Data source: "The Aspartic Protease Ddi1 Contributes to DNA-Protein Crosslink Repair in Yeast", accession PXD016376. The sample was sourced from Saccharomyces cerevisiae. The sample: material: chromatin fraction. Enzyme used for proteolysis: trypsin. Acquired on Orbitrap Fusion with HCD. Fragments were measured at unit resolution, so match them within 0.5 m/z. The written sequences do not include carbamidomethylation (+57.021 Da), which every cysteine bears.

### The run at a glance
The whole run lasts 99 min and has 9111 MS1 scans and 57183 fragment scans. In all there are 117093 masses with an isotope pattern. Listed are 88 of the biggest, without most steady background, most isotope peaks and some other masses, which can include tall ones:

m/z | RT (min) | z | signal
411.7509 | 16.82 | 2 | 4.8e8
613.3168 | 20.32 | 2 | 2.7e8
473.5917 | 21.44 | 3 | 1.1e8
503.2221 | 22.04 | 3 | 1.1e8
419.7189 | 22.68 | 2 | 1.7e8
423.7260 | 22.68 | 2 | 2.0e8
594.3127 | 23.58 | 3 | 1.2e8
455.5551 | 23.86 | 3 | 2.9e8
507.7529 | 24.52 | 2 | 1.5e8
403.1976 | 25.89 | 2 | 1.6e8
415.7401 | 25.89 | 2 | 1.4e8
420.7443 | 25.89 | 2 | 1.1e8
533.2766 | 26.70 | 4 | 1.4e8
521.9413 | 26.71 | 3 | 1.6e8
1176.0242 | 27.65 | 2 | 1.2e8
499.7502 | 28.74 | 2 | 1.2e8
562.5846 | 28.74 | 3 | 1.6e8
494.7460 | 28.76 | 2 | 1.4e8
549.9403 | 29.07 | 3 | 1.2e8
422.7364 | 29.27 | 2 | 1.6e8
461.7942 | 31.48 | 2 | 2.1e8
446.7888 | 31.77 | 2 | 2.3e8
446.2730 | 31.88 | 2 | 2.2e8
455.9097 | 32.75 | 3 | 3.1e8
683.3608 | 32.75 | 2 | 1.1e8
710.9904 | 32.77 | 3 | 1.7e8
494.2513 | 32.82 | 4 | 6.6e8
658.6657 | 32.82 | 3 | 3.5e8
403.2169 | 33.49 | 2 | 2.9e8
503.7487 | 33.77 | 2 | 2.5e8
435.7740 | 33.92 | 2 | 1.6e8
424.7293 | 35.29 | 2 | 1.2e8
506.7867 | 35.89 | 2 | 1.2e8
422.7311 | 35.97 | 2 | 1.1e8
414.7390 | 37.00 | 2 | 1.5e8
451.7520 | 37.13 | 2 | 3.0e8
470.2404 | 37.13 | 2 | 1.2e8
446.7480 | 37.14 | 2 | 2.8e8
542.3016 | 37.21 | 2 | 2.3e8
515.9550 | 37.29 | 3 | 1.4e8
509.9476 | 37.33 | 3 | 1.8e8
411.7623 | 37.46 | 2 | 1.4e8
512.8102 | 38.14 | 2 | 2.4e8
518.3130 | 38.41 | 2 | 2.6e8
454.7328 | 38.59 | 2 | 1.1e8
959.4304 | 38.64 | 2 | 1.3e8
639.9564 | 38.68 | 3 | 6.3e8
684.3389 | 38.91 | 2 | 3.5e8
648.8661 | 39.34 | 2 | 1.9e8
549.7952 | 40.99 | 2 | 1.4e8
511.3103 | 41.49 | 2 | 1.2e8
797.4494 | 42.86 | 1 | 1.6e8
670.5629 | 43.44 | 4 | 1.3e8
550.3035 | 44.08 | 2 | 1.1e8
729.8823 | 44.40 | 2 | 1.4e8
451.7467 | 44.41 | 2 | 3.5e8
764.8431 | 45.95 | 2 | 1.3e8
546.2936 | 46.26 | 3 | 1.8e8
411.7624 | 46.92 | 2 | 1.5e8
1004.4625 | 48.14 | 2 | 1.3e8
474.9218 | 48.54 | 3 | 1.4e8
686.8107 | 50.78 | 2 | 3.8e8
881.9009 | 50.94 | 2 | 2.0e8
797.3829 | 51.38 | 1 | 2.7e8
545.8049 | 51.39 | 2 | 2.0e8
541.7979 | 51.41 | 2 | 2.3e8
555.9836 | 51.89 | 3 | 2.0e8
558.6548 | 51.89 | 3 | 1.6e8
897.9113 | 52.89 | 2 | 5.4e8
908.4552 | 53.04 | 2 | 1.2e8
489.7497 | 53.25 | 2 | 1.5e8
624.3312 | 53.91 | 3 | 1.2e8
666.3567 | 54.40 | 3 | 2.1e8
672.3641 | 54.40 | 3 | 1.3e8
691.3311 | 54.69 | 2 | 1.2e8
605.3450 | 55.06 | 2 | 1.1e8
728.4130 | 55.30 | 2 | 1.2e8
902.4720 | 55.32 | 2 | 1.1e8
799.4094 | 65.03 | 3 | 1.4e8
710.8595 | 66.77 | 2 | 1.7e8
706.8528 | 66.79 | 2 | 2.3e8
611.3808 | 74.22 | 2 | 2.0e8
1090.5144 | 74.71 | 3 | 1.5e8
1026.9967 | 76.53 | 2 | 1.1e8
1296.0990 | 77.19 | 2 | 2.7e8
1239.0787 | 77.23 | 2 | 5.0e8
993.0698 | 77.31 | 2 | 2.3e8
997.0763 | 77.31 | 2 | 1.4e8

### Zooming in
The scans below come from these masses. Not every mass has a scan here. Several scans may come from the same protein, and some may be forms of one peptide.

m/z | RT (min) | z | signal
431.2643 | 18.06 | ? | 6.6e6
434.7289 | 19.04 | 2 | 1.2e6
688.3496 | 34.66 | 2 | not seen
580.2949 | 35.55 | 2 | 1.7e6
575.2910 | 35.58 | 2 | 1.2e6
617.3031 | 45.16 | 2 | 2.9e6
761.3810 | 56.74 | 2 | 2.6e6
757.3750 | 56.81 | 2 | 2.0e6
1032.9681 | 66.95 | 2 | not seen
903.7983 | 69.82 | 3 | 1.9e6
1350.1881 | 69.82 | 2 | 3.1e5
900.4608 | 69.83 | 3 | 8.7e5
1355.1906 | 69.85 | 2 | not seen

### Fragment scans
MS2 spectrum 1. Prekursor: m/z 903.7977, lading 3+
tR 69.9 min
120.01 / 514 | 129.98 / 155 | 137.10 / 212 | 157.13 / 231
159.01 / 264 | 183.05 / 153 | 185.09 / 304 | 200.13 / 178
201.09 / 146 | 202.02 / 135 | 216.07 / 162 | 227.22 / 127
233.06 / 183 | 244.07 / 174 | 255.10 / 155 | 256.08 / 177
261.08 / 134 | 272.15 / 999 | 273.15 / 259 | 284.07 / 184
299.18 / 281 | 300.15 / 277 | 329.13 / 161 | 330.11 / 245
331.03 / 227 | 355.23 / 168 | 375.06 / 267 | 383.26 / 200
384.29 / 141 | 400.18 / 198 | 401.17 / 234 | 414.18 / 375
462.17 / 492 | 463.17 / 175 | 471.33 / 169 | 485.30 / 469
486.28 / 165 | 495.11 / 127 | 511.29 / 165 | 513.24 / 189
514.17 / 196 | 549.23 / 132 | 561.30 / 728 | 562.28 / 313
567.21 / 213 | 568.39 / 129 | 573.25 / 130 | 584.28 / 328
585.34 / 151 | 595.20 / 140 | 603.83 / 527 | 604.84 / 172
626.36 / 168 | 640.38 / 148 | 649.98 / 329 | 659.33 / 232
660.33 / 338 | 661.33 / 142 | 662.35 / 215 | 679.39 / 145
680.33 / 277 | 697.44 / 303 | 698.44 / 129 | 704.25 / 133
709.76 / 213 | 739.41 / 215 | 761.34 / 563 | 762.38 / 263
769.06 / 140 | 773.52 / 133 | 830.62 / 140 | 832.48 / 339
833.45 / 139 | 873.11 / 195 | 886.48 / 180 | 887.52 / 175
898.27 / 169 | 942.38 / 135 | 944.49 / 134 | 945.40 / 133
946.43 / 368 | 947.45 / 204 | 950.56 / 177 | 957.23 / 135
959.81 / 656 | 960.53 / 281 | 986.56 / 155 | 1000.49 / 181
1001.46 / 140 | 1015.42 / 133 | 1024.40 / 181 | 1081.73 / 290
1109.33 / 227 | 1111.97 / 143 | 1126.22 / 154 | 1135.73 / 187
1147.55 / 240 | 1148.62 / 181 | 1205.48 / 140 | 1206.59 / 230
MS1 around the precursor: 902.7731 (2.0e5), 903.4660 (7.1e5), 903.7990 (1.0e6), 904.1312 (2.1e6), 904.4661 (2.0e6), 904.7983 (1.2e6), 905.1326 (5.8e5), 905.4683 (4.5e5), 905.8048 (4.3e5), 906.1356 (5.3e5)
Fragment annotation:
y2 +NR[+10.0083]	299.18
y3 +Y	462.17
y4 +V	561.30
y5 +V	660.33
y6 +T	761.34
y7 +A	832.48
y8 +N	946.43
y10 +PY	1206.59
y10 2+	603.83
y13 2+ +NES	769.06
y16 2+ +EFS	950.56
b4	400.18
b5 +L	513.24
b6 +A	584.28
b7 +I	697.44
b7-H2O	679.39
b7-NH3	680.33
a2	157.13
a5	485.30
y1 or b2	185.09
immonium F	120.01
y3 iso1	463.17
y4 iso1	562.28
b6 iso1	585.34
y5 iso1	661.33
b7 iso1	698.44
y6 iso1	762.38
y7 iso1	833.45
y8 iso1	947.45
Possible sequences:
- ALTNLAILEFSNESPYNATVVYNR[+10.0083]	confident, 99%
From: Clustered mitochondria protein 1 (CLU1, Q03690)

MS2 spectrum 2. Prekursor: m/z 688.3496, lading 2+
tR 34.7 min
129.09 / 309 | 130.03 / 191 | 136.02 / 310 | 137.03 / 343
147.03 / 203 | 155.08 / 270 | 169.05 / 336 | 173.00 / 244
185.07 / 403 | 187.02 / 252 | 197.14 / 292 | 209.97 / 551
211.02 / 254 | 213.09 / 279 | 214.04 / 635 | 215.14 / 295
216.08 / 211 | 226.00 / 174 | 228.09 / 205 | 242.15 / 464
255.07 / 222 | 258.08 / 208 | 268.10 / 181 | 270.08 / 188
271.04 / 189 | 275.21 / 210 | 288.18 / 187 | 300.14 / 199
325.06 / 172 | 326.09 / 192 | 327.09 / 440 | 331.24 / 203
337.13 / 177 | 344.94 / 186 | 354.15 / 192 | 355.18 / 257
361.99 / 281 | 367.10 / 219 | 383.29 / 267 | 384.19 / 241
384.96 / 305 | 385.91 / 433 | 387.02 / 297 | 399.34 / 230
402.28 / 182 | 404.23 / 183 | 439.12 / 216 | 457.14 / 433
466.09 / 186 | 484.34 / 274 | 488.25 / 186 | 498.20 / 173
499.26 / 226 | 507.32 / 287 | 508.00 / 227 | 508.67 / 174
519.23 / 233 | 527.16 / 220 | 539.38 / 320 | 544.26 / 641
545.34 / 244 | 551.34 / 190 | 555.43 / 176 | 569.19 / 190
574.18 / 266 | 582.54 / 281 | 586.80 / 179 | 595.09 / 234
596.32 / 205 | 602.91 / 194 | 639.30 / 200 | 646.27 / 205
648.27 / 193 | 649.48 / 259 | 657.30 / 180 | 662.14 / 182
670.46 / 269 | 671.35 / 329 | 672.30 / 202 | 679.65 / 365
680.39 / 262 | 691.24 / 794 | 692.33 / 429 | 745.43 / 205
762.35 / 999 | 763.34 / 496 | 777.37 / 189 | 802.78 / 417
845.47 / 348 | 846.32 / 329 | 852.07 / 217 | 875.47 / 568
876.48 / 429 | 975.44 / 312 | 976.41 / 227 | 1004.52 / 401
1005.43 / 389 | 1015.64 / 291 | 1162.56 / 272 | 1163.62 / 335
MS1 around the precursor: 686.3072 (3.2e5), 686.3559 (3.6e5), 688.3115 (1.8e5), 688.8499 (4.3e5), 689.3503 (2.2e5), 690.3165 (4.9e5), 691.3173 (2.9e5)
Fragment annotation:
y1 +K[+8.0142]	155.08
y2 +S	242.15
y4 +SQ	457.14
y5 +S	544.26
y6 +F	691.24
y7 +A	762.35
y8 +L	875.47
y9 +E	1004.52
y11 +GT	1162.56
b2 +VN	214.04
b3 +G	271.04
y1-H2O	137.03
b2-NH3	197.14
b4-H2O	354.15
b4-NH3	355.18
p-H2O 2+	679.65
y5 iso1	545.34
y6 iso1	692.33
y7 iso1	763.34
Possible sequences:
- VNGTELAFSSQSK[+8.0142]	confident, 99%
From: Clustered mitochondria protein 1 (CLU1, Q03690)

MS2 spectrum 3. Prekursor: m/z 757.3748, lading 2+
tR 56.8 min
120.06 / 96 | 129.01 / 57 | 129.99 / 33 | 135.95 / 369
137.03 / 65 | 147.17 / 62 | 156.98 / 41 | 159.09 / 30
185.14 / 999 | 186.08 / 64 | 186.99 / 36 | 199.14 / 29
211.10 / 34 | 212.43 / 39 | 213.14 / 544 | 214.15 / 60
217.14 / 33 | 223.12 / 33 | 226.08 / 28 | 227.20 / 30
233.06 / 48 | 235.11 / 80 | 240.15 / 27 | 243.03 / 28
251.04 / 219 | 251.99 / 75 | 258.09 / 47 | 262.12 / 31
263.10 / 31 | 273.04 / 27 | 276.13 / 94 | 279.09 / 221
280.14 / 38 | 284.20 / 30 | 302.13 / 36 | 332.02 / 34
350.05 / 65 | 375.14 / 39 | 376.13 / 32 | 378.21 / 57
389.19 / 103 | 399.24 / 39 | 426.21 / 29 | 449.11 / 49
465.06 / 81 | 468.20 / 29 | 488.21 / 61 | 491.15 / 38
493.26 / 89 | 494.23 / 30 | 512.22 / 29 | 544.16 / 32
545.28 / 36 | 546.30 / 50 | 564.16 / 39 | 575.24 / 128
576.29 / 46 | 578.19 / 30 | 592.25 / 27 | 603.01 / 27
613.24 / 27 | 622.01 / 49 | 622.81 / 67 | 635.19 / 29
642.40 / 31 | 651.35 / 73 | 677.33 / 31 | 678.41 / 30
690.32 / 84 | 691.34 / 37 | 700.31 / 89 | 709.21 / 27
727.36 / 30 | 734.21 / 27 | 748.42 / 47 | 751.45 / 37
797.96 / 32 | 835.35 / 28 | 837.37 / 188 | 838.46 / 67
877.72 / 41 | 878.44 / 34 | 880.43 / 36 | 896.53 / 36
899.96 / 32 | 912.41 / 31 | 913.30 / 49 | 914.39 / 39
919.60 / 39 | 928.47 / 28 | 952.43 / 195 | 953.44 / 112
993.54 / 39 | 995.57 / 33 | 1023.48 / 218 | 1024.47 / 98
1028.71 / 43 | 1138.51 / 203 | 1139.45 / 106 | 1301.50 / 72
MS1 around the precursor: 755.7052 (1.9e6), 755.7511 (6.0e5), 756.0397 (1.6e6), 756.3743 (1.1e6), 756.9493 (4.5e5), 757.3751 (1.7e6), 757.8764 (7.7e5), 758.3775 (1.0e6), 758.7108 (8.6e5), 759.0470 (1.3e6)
Fragment annotation:
y1 +K	147.17
y2 +E	276.13
y3 +L	389.19
y4 +V	488.21
y5 +S	575.24
y6 +D	690.32
y7 +F	837.37
y8 +D	952.43
y9 +A	1023.48
y10 +D	1138.51
y11 +Y	1301.50
b2 +IV	213.14
b4 +YD	491.15
b6 +AD	677.33
y2-H2O	258.09
b5-H2O	544.16
a2	185.14
immonium F	120.06
immonium Y	135.95
y5 iso1	576.29
y6 iso1	691.34
y7 iso1	838.46
y8 iso1	953.44
y9 iso1	1024.47
y10 iso1	1139.45
Possible sequences:
- IVYDADFDSVLEK	confident, 99%
From: Clustered mitochondria protein 1 (CLU1, Q03690)

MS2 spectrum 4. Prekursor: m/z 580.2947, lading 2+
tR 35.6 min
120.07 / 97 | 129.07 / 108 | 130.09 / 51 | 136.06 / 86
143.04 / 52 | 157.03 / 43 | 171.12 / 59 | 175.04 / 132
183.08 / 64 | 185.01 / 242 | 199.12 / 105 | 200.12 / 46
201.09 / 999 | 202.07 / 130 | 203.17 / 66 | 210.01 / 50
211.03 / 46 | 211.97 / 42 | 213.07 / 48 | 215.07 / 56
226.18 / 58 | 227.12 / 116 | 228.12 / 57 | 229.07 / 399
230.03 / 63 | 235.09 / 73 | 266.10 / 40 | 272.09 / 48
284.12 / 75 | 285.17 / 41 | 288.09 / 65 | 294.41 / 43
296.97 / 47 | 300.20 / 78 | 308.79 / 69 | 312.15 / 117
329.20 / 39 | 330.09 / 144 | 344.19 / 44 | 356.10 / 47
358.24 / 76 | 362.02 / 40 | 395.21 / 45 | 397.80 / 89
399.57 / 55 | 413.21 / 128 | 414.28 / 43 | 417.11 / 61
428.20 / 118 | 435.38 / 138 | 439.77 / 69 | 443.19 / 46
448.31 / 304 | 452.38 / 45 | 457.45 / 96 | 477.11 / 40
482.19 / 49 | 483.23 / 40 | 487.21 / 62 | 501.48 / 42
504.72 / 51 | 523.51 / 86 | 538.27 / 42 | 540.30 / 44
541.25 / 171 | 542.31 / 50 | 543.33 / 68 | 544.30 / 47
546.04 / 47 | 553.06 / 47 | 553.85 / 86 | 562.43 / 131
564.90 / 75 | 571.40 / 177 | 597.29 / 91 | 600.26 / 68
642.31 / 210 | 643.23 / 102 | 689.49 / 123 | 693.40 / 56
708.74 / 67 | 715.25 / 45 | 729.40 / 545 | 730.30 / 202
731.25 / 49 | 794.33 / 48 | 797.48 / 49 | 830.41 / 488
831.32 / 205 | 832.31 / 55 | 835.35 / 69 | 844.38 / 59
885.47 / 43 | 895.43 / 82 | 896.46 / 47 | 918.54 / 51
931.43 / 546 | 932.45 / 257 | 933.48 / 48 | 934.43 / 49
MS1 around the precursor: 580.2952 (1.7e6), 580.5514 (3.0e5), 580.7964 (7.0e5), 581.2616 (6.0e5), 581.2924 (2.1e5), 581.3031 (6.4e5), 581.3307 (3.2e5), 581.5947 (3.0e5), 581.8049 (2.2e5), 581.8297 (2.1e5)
Fragment annotation:
y1 +R[+10.0083]	185.01
y2 +D	300.20
y3 +Q	428.20
y4 +L	541.25
y5 +T	642.31
y6 +S	729.40
y7 +T	830.41
y8 +T	931.43
b2 +DL	229.07
b3 +T	330.09
b3-H2O	312.15
b4-H2O	413.21
a2	201.09
p-H2O 2+	571.40
b4-H2O iso1	414.28
y4 iso1	542.31
y5 iso1	643.23
y6 iso1	730.30
y7 iso1	831.32
y8 iso1	932.45
Possible sequences:
- DLTTSTLQDR[+10.0083]	confident, 99%
From: Clustered mitochondria protein 1 (CLU1, Q03690)

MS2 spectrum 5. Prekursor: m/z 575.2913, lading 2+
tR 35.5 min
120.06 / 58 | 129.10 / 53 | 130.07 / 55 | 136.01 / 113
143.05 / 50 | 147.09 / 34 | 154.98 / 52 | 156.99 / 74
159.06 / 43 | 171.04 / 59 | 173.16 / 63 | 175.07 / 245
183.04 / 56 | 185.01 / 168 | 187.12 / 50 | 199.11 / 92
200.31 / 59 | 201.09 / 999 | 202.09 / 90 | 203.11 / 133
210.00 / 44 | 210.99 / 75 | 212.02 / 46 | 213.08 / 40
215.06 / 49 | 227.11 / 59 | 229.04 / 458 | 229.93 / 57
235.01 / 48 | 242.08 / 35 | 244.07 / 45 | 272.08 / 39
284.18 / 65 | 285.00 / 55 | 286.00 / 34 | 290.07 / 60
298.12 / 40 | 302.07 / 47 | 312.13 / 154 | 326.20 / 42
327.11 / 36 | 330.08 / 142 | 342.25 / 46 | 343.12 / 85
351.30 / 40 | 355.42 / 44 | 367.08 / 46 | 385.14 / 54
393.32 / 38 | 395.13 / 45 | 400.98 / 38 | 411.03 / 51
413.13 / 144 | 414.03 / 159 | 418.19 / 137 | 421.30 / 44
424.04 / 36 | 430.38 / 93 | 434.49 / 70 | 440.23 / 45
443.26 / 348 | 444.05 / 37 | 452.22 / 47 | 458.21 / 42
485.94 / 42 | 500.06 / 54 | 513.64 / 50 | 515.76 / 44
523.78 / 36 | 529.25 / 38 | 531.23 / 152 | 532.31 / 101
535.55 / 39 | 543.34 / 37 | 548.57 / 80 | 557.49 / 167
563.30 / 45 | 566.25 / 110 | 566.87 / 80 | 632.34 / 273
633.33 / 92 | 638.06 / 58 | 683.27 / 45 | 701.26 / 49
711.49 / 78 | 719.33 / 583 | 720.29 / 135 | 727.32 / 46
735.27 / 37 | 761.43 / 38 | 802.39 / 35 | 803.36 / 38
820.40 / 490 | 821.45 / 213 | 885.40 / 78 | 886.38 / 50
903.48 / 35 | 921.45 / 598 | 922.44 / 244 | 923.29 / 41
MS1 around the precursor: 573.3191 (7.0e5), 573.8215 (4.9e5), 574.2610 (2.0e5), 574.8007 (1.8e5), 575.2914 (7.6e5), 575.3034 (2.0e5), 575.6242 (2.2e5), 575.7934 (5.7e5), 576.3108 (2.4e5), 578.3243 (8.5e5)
Against scan 4, this peptide measures about 10.01 Da lighter. The peaks in common include that scan's b2 and b3. Moved by the same mass: scan 4's y1 to 175.07, y2 to 290.07, y3 to 418.19, y4 to 531.23, y5 to 632.34.
Fragment annotation:
y1 +R	175.07
y2 +D	290.07
y3 +Q	418.19
y4 +L	531.23
y5 +T	632.34
y6 +S	719.33
y7 +T	820.40
y8 +T	921.45
b2 +DL	229.04
b3 +T	330.08
y2-H2O	272.08
y7-H2O	802.39
y7-NH3	803.36
y8-H2O	903.48
b2-H2O	210.99
b3-H2O	312.13
b4-H2O	413.13
a2	201.09
a3	302.07
p-H2O 2+	566.25
y5 iso1	633.33
y6 iso1	720.29
y7 iso1	821.45
y8 iso1	922.44
Possible sequences:
- DLTTSTLQDR	confident, 99%
From: Clustered mitochondria protein 1 (CLU1, Q03690)

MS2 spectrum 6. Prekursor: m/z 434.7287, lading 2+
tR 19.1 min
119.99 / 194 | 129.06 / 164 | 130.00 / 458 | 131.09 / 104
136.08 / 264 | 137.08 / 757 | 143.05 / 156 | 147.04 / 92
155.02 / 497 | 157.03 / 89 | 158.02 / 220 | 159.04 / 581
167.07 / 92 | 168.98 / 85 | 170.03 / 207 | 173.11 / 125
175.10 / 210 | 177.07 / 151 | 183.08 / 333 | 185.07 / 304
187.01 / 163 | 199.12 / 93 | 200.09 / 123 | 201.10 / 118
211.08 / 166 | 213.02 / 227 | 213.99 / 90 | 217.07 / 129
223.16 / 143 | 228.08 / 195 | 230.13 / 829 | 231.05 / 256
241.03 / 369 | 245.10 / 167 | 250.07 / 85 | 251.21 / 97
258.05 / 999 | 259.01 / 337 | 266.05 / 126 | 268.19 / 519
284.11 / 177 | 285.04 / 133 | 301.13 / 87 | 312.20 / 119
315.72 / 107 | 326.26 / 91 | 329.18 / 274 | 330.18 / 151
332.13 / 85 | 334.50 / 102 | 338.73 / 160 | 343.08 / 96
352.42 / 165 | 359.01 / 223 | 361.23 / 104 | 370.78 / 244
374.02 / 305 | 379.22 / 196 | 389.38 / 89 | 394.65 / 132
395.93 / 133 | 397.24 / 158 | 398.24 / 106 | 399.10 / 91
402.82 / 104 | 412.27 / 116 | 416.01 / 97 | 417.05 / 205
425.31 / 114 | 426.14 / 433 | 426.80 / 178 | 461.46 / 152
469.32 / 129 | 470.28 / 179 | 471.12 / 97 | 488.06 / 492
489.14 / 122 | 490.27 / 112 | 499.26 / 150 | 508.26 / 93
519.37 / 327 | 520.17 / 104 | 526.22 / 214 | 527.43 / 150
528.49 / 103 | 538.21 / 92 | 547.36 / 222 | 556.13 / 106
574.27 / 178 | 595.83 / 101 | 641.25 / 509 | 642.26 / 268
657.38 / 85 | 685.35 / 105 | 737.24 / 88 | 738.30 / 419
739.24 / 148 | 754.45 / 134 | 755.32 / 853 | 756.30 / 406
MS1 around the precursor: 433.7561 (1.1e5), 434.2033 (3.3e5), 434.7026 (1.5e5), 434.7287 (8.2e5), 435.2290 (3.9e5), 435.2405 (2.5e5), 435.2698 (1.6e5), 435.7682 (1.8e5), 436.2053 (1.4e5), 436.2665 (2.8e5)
Fragment annotation:
y1 +K[+8.0142]	155.02
y2 +I	268.19
y3 +E	397.24
y4 +E	526.22
y5 +D	641.25
y6 +N	755.32
b2 +LN	228.08
b3 +D	343.08
y1-H2O	137.08
b2-NH3	211.08
a2	200.09
y5 iso1	642.26
y6 iso1	756.30
Possible sequences:
- LNDEEIK[+8.0142]	confident, 99%
From: Clustered mitochondria protein 1 (CLU1, Q03690)

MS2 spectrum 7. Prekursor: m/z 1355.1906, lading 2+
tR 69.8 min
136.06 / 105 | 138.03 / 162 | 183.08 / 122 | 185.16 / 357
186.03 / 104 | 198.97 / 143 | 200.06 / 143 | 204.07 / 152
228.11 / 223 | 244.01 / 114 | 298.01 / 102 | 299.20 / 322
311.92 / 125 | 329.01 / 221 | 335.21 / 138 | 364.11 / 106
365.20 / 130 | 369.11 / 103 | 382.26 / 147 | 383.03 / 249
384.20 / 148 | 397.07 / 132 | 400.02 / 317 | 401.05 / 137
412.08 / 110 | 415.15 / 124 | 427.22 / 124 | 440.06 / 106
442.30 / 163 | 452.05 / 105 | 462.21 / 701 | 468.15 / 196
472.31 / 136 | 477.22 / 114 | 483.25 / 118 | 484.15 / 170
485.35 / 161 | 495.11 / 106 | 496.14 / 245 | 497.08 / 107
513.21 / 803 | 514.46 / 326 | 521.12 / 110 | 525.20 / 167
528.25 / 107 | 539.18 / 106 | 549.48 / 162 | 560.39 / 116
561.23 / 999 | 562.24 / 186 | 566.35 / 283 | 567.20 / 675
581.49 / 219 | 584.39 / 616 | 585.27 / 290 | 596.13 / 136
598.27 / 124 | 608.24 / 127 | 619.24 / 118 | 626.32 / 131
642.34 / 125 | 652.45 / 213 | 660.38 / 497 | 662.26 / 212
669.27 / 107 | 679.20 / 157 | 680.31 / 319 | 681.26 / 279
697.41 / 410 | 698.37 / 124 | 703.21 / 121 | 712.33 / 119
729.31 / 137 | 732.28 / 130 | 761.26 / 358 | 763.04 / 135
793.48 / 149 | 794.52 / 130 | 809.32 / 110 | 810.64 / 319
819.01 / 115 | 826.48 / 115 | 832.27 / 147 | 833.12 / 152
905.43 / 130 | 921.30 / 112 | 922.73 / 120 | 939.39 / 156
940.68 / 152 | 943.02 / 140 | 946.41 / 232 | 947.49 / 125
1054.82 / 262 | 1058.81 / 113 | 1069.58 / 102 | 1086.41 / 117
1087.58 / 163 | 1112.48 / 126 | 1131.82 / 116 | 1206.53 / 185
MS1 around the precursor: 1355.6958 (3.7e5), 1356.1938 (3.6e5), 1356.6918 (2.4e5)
Same neutral mass as scan 1, at another charge and at about the same time. Recurring here: that scan's y2, y3, y4, y5, y6, y7, y8 and y10.
Fragment annotation:
y2 +NR[+10.0083]	299.20
y3 +Y	462.21
y4 +V	561.23
y5 +V	660.38
y6 +T	761.26
y7 +A	832.27
y8 +N	946.41
y10 +PY	1206.53
b4	400.02
b5 +L	513.21
b6 +A	584.39
b7 +I	697.41
b8 +L	810.64
b9 +E	939.39
b10 +F	1086.41
y5-H2O	642.34
b4-H2O	382.26
b5-NH3	496.14
b6-H2O	566.35
b6-NH3	567.20
b7-NH3	680.31
b8-NH3	793.48
b10-NH3	1069.58
y1 or b2	185.16
immonium Y	136.06
b5-NH3 iso1	497.08
y4 iso1	562.24
b6 iso1	585.27
b7 iso1	698.37
y8 iso1	947.49
Possible sequences:
- ALTNLAILEFSNESPYNATVVYNR[+10.0083]	confident, 99%
From: Clustered mitochondria protein 1 (CLU1, Q03690)

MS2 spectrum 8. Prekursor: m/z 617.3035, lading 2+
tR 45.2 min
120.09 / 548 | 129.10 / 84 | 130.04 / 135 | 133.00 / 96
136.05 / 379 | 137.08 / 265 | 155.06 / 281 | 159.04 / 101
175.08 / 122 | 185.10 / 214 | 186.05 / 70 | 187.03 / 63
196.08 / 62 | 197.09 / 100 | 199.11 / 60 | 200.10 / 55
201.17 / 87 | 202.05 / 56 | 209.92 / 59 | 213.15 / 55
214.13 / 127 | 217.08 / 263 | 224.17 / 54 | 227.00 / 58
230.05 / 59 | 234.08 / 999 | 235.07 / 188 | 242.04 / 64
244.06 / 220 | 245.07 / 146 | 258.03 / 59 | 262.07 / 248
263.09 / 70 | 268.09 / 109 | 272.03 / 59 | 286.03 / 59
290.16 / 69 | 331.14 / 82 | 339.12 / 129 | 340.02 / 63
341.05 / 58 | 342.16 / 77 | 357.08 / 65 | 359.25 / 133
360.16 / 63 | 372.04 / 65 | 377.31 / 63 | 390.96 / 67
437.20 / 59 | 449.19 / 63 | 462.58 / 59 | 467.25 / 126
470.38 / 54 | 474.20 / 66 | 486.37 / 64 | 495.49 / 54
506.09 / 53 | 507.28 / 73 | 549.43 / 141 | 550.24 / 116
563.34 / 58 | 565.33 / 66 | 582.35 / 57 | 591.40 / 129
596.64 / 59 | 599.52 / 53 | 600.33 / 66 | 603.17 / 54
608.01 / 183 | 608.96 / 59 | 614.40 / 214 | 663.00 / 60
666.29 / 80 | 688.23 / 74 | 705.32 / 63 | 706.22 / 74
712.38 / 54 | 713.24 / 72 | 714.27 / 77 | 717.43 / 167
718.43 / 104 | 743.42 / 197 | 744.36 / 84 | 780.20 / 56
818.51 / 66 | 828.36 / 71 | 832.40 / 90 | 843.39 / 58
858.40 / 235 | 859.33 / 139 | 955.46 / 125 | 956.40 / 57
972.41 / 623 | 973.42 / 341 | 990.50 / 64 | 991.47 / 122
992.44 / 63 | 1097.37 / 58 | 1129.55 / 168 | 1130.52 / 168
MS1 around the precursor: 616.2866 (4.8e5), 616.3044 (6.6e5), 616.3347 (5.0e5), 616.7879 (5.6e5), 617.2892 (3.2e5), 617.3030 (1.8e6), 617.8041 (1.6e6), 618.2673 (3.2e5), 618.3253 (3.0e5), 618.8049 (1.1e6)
Fragment annotation:
y1 +K[+8.0142]	155.06
y2 +I	268.09
y3 +A	339.12
y4 +Q	467.25
y5 +F	614.40
y6 +E	743.42
y7 +D	858.40
y8 +N	972.41
b2 +NF	262.07
y8-NH3	955.46
b2-H2O	244.06
b4-NH3	474.20
b5-NH3	603.17
a2	234.08
immonium F	120.09
y6 iso1	744.36
y7 iso1	859.33
y8-NH3 iso1	956.40
y8 iso1	973.42
Possible sequences:
- NFNDEFQAIK[+8.0142]	confident, 99%
From: Clustered mitochondria protein 1 (CLU1, Q03690)

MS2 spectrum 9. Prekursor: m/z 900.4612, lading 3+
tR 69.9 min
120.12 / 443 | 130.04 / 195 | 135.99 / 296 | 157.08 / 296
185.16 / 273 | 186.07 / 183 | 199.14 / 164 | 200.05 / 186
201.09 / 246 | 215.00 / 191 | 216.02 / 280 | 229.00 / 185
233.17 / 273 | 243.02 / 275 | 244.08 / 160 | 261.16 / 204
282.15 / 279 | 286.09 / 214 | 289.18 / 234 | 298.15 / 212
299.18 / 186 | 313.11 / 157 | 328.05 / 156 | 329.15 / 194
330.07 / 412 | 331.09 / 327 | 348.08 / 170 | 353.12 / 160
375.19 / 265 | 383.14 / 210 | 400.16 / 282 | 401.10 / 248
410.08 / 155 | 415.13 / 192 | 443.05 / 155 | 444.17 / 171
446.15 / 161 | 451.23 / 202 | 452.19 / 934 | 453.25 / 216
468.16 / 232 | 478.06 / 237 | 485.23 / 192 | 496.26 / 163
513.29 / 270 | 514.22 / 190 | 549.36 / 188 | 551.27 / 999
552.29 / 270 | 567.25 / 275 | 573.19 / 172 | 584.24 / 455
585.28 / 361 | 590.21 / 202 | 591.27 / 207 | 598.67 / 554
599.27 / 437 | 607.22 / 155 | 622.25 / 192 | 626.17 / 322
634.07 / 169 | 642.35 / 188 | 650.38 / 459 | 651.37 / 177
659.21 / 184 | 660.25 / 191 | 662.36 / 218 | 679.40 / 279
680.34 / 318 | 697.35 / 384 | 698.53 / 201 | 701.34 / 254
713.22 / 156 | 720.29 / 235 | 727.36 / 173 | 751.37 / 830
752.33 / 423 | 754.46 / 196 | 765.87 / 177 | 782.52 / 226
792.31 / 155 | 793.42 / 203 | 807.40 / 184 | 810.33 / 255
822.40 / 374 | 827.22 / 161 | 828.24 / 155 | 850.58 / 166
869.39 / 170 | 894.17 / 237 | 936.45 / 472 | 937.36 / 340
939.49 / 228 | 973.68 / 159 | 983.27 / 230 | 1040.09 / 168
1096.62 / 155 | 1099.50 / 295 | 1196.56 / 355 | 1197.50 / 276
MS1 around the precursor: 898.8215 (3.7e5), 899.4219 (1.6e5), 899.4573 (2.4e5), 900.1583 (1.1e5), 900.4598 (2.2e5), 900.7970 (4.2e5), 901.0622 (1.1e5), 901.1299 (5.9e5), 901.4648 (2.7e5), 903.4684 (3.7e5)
Against scan 7, the neutral mass is about 10.00 Da lighter. The peaks in common include scan 7's b4, b5, b6, b7 and b9. Shifted by that mass: that scan's y2 to 289.18, y3 to 452.19, y4 to 551.27, y5 to 650.38, y6 to 751.37.
Fragment annotation:
y2 +NR	289.18
y3 +Y	452.19
y4 +V	551.27
y5 +V	650.38
y6 +T	751.37
y7 +A	822.40
y8 +N	936.45
y9 +Y	1099.50
y10 +P	1196.56
y10 2+	598.67
y14 2+	807.40
b2 +AL	185.16
b3 +T	286.09
b4 +N	400.16
b5 +L	513.29
b6 +A	584.24
b7 +I	697.35
b9 +LE	939.49
b4-NH3	383.14
b5-NH3	496.26
b6-NH3	567.25
b7-H2O	679.40
b7-NH3	680.34
b8-NH3	793.42
a5	485.23
a2 or y1-H2O	157.08
immonium F	120.12
immonium Y	135.99
y3 iso1	453.25
y4 iso1	552.29
y5 iso1	651.37
b7 iso1	698.53
y8 iso1	937.36
y10 iso1	1197.50
Possible sequences:
- ALTNLAILEFSNESPYNATVVYNR	confident, 99%
From: Clustered mitochondria protein 1 (CLU1, Q03690)

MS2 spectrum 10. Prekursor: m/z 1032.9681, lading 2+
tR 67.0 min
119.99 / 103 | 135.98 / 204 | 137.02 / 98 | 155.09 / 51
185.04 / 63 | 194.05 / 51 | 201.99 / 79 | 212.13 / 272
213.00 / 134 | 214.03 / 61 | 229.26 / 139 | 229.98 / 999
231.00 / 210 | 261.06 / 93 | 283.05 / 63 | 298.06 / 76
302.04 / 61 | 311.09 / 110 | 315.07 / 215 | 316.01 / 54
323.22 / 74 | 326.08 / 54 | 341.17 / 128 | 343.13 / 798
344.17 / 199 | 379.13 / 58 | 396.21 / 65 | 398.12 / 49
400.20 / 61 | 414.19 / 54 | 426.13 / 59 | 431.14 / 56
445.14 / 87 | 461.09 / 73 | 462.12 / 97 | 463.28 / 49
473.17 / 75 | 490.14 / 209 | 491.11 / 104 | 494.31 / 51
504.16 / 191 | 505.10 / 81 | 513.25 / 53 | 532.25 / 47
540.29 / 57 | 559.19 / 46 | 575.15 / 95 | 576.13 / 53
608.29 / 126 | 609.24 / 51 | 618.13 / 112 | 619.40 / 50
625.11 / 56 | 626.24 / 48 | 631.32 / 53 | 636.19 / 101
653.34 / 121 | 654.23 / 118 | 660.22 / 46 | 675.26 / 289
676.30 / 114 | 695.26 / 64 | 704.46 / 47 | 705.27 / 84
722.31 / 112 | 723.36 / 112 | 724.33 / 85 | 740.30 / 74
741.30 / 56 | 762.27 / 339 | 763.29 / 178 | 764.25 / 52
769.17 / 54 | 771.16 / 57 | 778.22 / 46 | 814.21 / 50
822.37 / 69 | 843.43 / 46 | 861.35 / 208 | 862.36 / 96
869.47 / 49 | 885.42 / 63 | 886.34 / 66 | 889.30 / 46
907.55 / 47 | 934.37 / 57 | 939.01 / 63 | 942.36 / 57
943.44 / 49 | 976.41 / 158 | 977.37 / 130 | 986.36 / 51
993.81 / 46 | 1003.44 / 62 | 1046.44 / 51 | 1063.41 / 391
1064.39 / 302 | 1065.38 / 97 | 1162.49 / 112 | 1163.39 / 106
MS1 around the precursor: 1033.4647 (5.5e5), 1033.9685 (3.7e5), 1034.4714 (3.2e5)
Fragment annotation:
y1 +K[+8.0142]	155.09
y2 +G	212.13
y3 +E	341.17
y4 +Y	504.16
y5 +N	618.13
y6 +G	675.26
y7 +S	762.27
y8 +V	861.35
y9 +D	976.41
y10 +S	1063.41
y10 2+	532.25
y11 +V	1162.49
b2 +DN	229.98
b3 +I	343.13
b4 +F	490.14
b5 +Y	653.34
b6 +S	740.30
y2-H2O	194.05
y3-H2O	323.22
y8-H2O	843.43
y10-NH3	1046.44
b3-NH3	326.08
b4-NH3	473.17
b5-NH3	636.19
b6-H2O	722.31
b6-NH3	723.36
b7-H2O	885.42
b7-NH3	886.34
a2	201.99
a3	315.07
a4	462.12
immonium F	119.99
immonium Y	135.98
y4 iso1	505.10
y6 iso1	676.30
y7 iso1	763.29
y8 iso1	862.36
y10 iso1	1064.39
Possible sequences:
- DNIFYSYVSDVSGNYEGK[+8.0142]	confident, 99%
From: Clustered mitochondria protein 1 (CLU1, Q03690)

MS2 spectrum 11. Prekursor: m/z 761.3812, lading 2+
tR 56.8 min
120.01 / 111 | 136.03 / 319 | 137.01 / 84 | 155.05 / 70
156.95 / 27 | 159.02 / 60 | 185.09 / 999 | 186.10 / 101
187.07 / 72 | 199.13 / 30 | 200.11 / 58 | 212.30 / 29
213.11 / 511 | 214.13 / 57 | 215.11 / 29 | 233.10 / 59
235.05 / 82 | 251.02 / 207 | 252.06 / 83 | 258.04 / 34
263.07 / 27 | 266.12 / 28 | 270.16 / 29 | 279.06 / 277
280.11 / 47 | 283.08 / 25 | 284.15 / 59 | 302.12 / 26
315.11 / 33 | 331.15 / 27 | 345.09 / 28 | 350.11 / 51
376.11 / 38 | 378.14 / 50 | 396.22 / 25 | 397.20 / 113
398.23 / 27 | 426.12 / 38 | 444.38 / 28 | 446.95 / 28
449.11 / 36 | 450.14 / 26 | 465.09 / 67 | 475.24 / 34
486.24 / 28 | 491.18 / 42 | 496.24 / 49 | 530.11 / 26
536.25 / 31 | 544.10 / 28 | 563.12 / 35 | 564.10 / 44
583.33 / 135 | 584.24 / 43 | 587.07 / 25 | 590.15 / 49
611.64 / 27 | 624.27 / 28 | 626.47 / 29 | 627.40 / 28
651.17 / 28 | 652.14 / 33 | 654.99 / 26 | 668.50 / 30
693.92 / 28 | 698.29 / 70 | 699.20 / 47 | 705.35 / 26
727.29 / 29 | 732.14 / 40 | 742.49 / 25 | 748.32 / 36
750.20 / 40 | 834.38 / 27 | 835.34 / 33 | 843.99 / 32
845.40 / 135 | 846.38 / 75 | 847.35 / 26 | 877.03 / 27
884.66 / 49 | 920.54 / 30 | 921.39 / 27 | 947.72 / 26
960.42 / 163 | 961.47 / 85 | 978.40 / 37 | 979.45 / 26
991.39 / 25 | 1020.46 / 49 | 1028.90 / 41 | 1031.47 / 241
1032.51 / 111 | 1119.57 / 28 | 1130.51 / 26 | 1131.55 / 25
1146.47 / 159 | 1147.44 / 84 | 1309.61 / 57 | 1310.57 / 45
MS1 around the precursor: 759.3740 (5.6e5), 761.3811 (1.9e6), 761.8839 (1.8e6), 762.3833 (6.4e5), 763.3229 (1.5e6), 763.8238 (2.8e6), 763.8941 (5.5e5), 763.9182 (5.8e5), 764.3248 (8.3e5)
Compared with scan 3, the neutral mass is about 8.01 Da heavier. Shared peaks include that scan's b2 and b4. Shifted by that mass: scan 3's y1 to 155.05, y2 to 284.15, y3 to 397.20, y4 to 496.24, y5 to 583.33.
Fragment annotation:
y1 +K[+8.0142]	155.05
y2 +E	284.15
y3 +L	397.20
y4 +V	496.24
y5 +S	583.33
y6 +D	698.29
y7 +F	845.40
y8 +D	960.42
y9 +A	1031.47
y10 +D	1146.47
y11 +Y	1309.61
b2 +IV	213.11
b3 +Y	376.11
b4 +D	491.18
y2-H2O	266.12
a2	185.09
immonium F	120.01
immonium Y	136.03
y3 iso1	398.23
y5 iso1	584.24
y7 iso1	846.38
y8 iso1	961.47
y9 iso1	1032.51
y10 iso1	1147.44
y11 iso1	1310.57
Possible sequences:
- IVYDADFDSVLEK[+8.0142]	confident, 99%
From: Clustered mitochondria protein 1 (CLU1, Q03690)

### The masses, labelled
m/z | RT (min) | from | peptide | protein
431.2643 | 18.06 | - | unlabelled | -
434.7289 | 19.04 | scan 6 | LNDEEIK[+8.0142] | CLU1
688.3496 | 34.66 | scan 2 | VNGTELAFSSQSK[+8.0142] | CLU1
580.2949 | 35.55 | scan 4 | DLTTSTLQDR[+10.0083] | CLU1
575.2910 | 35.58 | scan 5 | DLTTSTLQDR | CLU1
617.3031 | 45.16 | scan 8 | NFNDEFQAIK[+8.0142] | CLU1
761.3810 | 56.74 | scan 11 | IVYDADFDSVLEK[+8.0142] | CLU1
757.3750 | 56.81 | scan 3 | IVYDADFDSVLEK | CLU1
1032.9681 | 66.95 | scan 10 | DNIFYSYVSDVSGNYEGK[+8.0142] | CLU1
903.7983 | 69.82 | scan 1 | ALTNLAILEFSNESPYNATVVYNR[+10.0083] | CLU1
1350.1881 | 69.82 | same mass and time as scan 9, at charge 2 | ALTNLAILEFSNESPYNATVVYNR | CLU1
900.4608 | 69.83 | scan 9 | ALTNLAILEFSNESPYNATVVYNR | CLU1
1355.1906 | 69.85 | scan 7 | ALTNLAILEFSNESPYNATVVYNR[+10.0083] | CLU1

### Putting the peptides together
- Scans 1, 2, 3, 4, 5, 6, 7, 8, 9, 10 and 11: 7 peptides of Clustered mitochondria protein 1 (CLU1, Q03690). These scans cover residues 360-379, 426-443, 534-546, 559-571, 784-790 and 1064-1087 of its 1277 residues.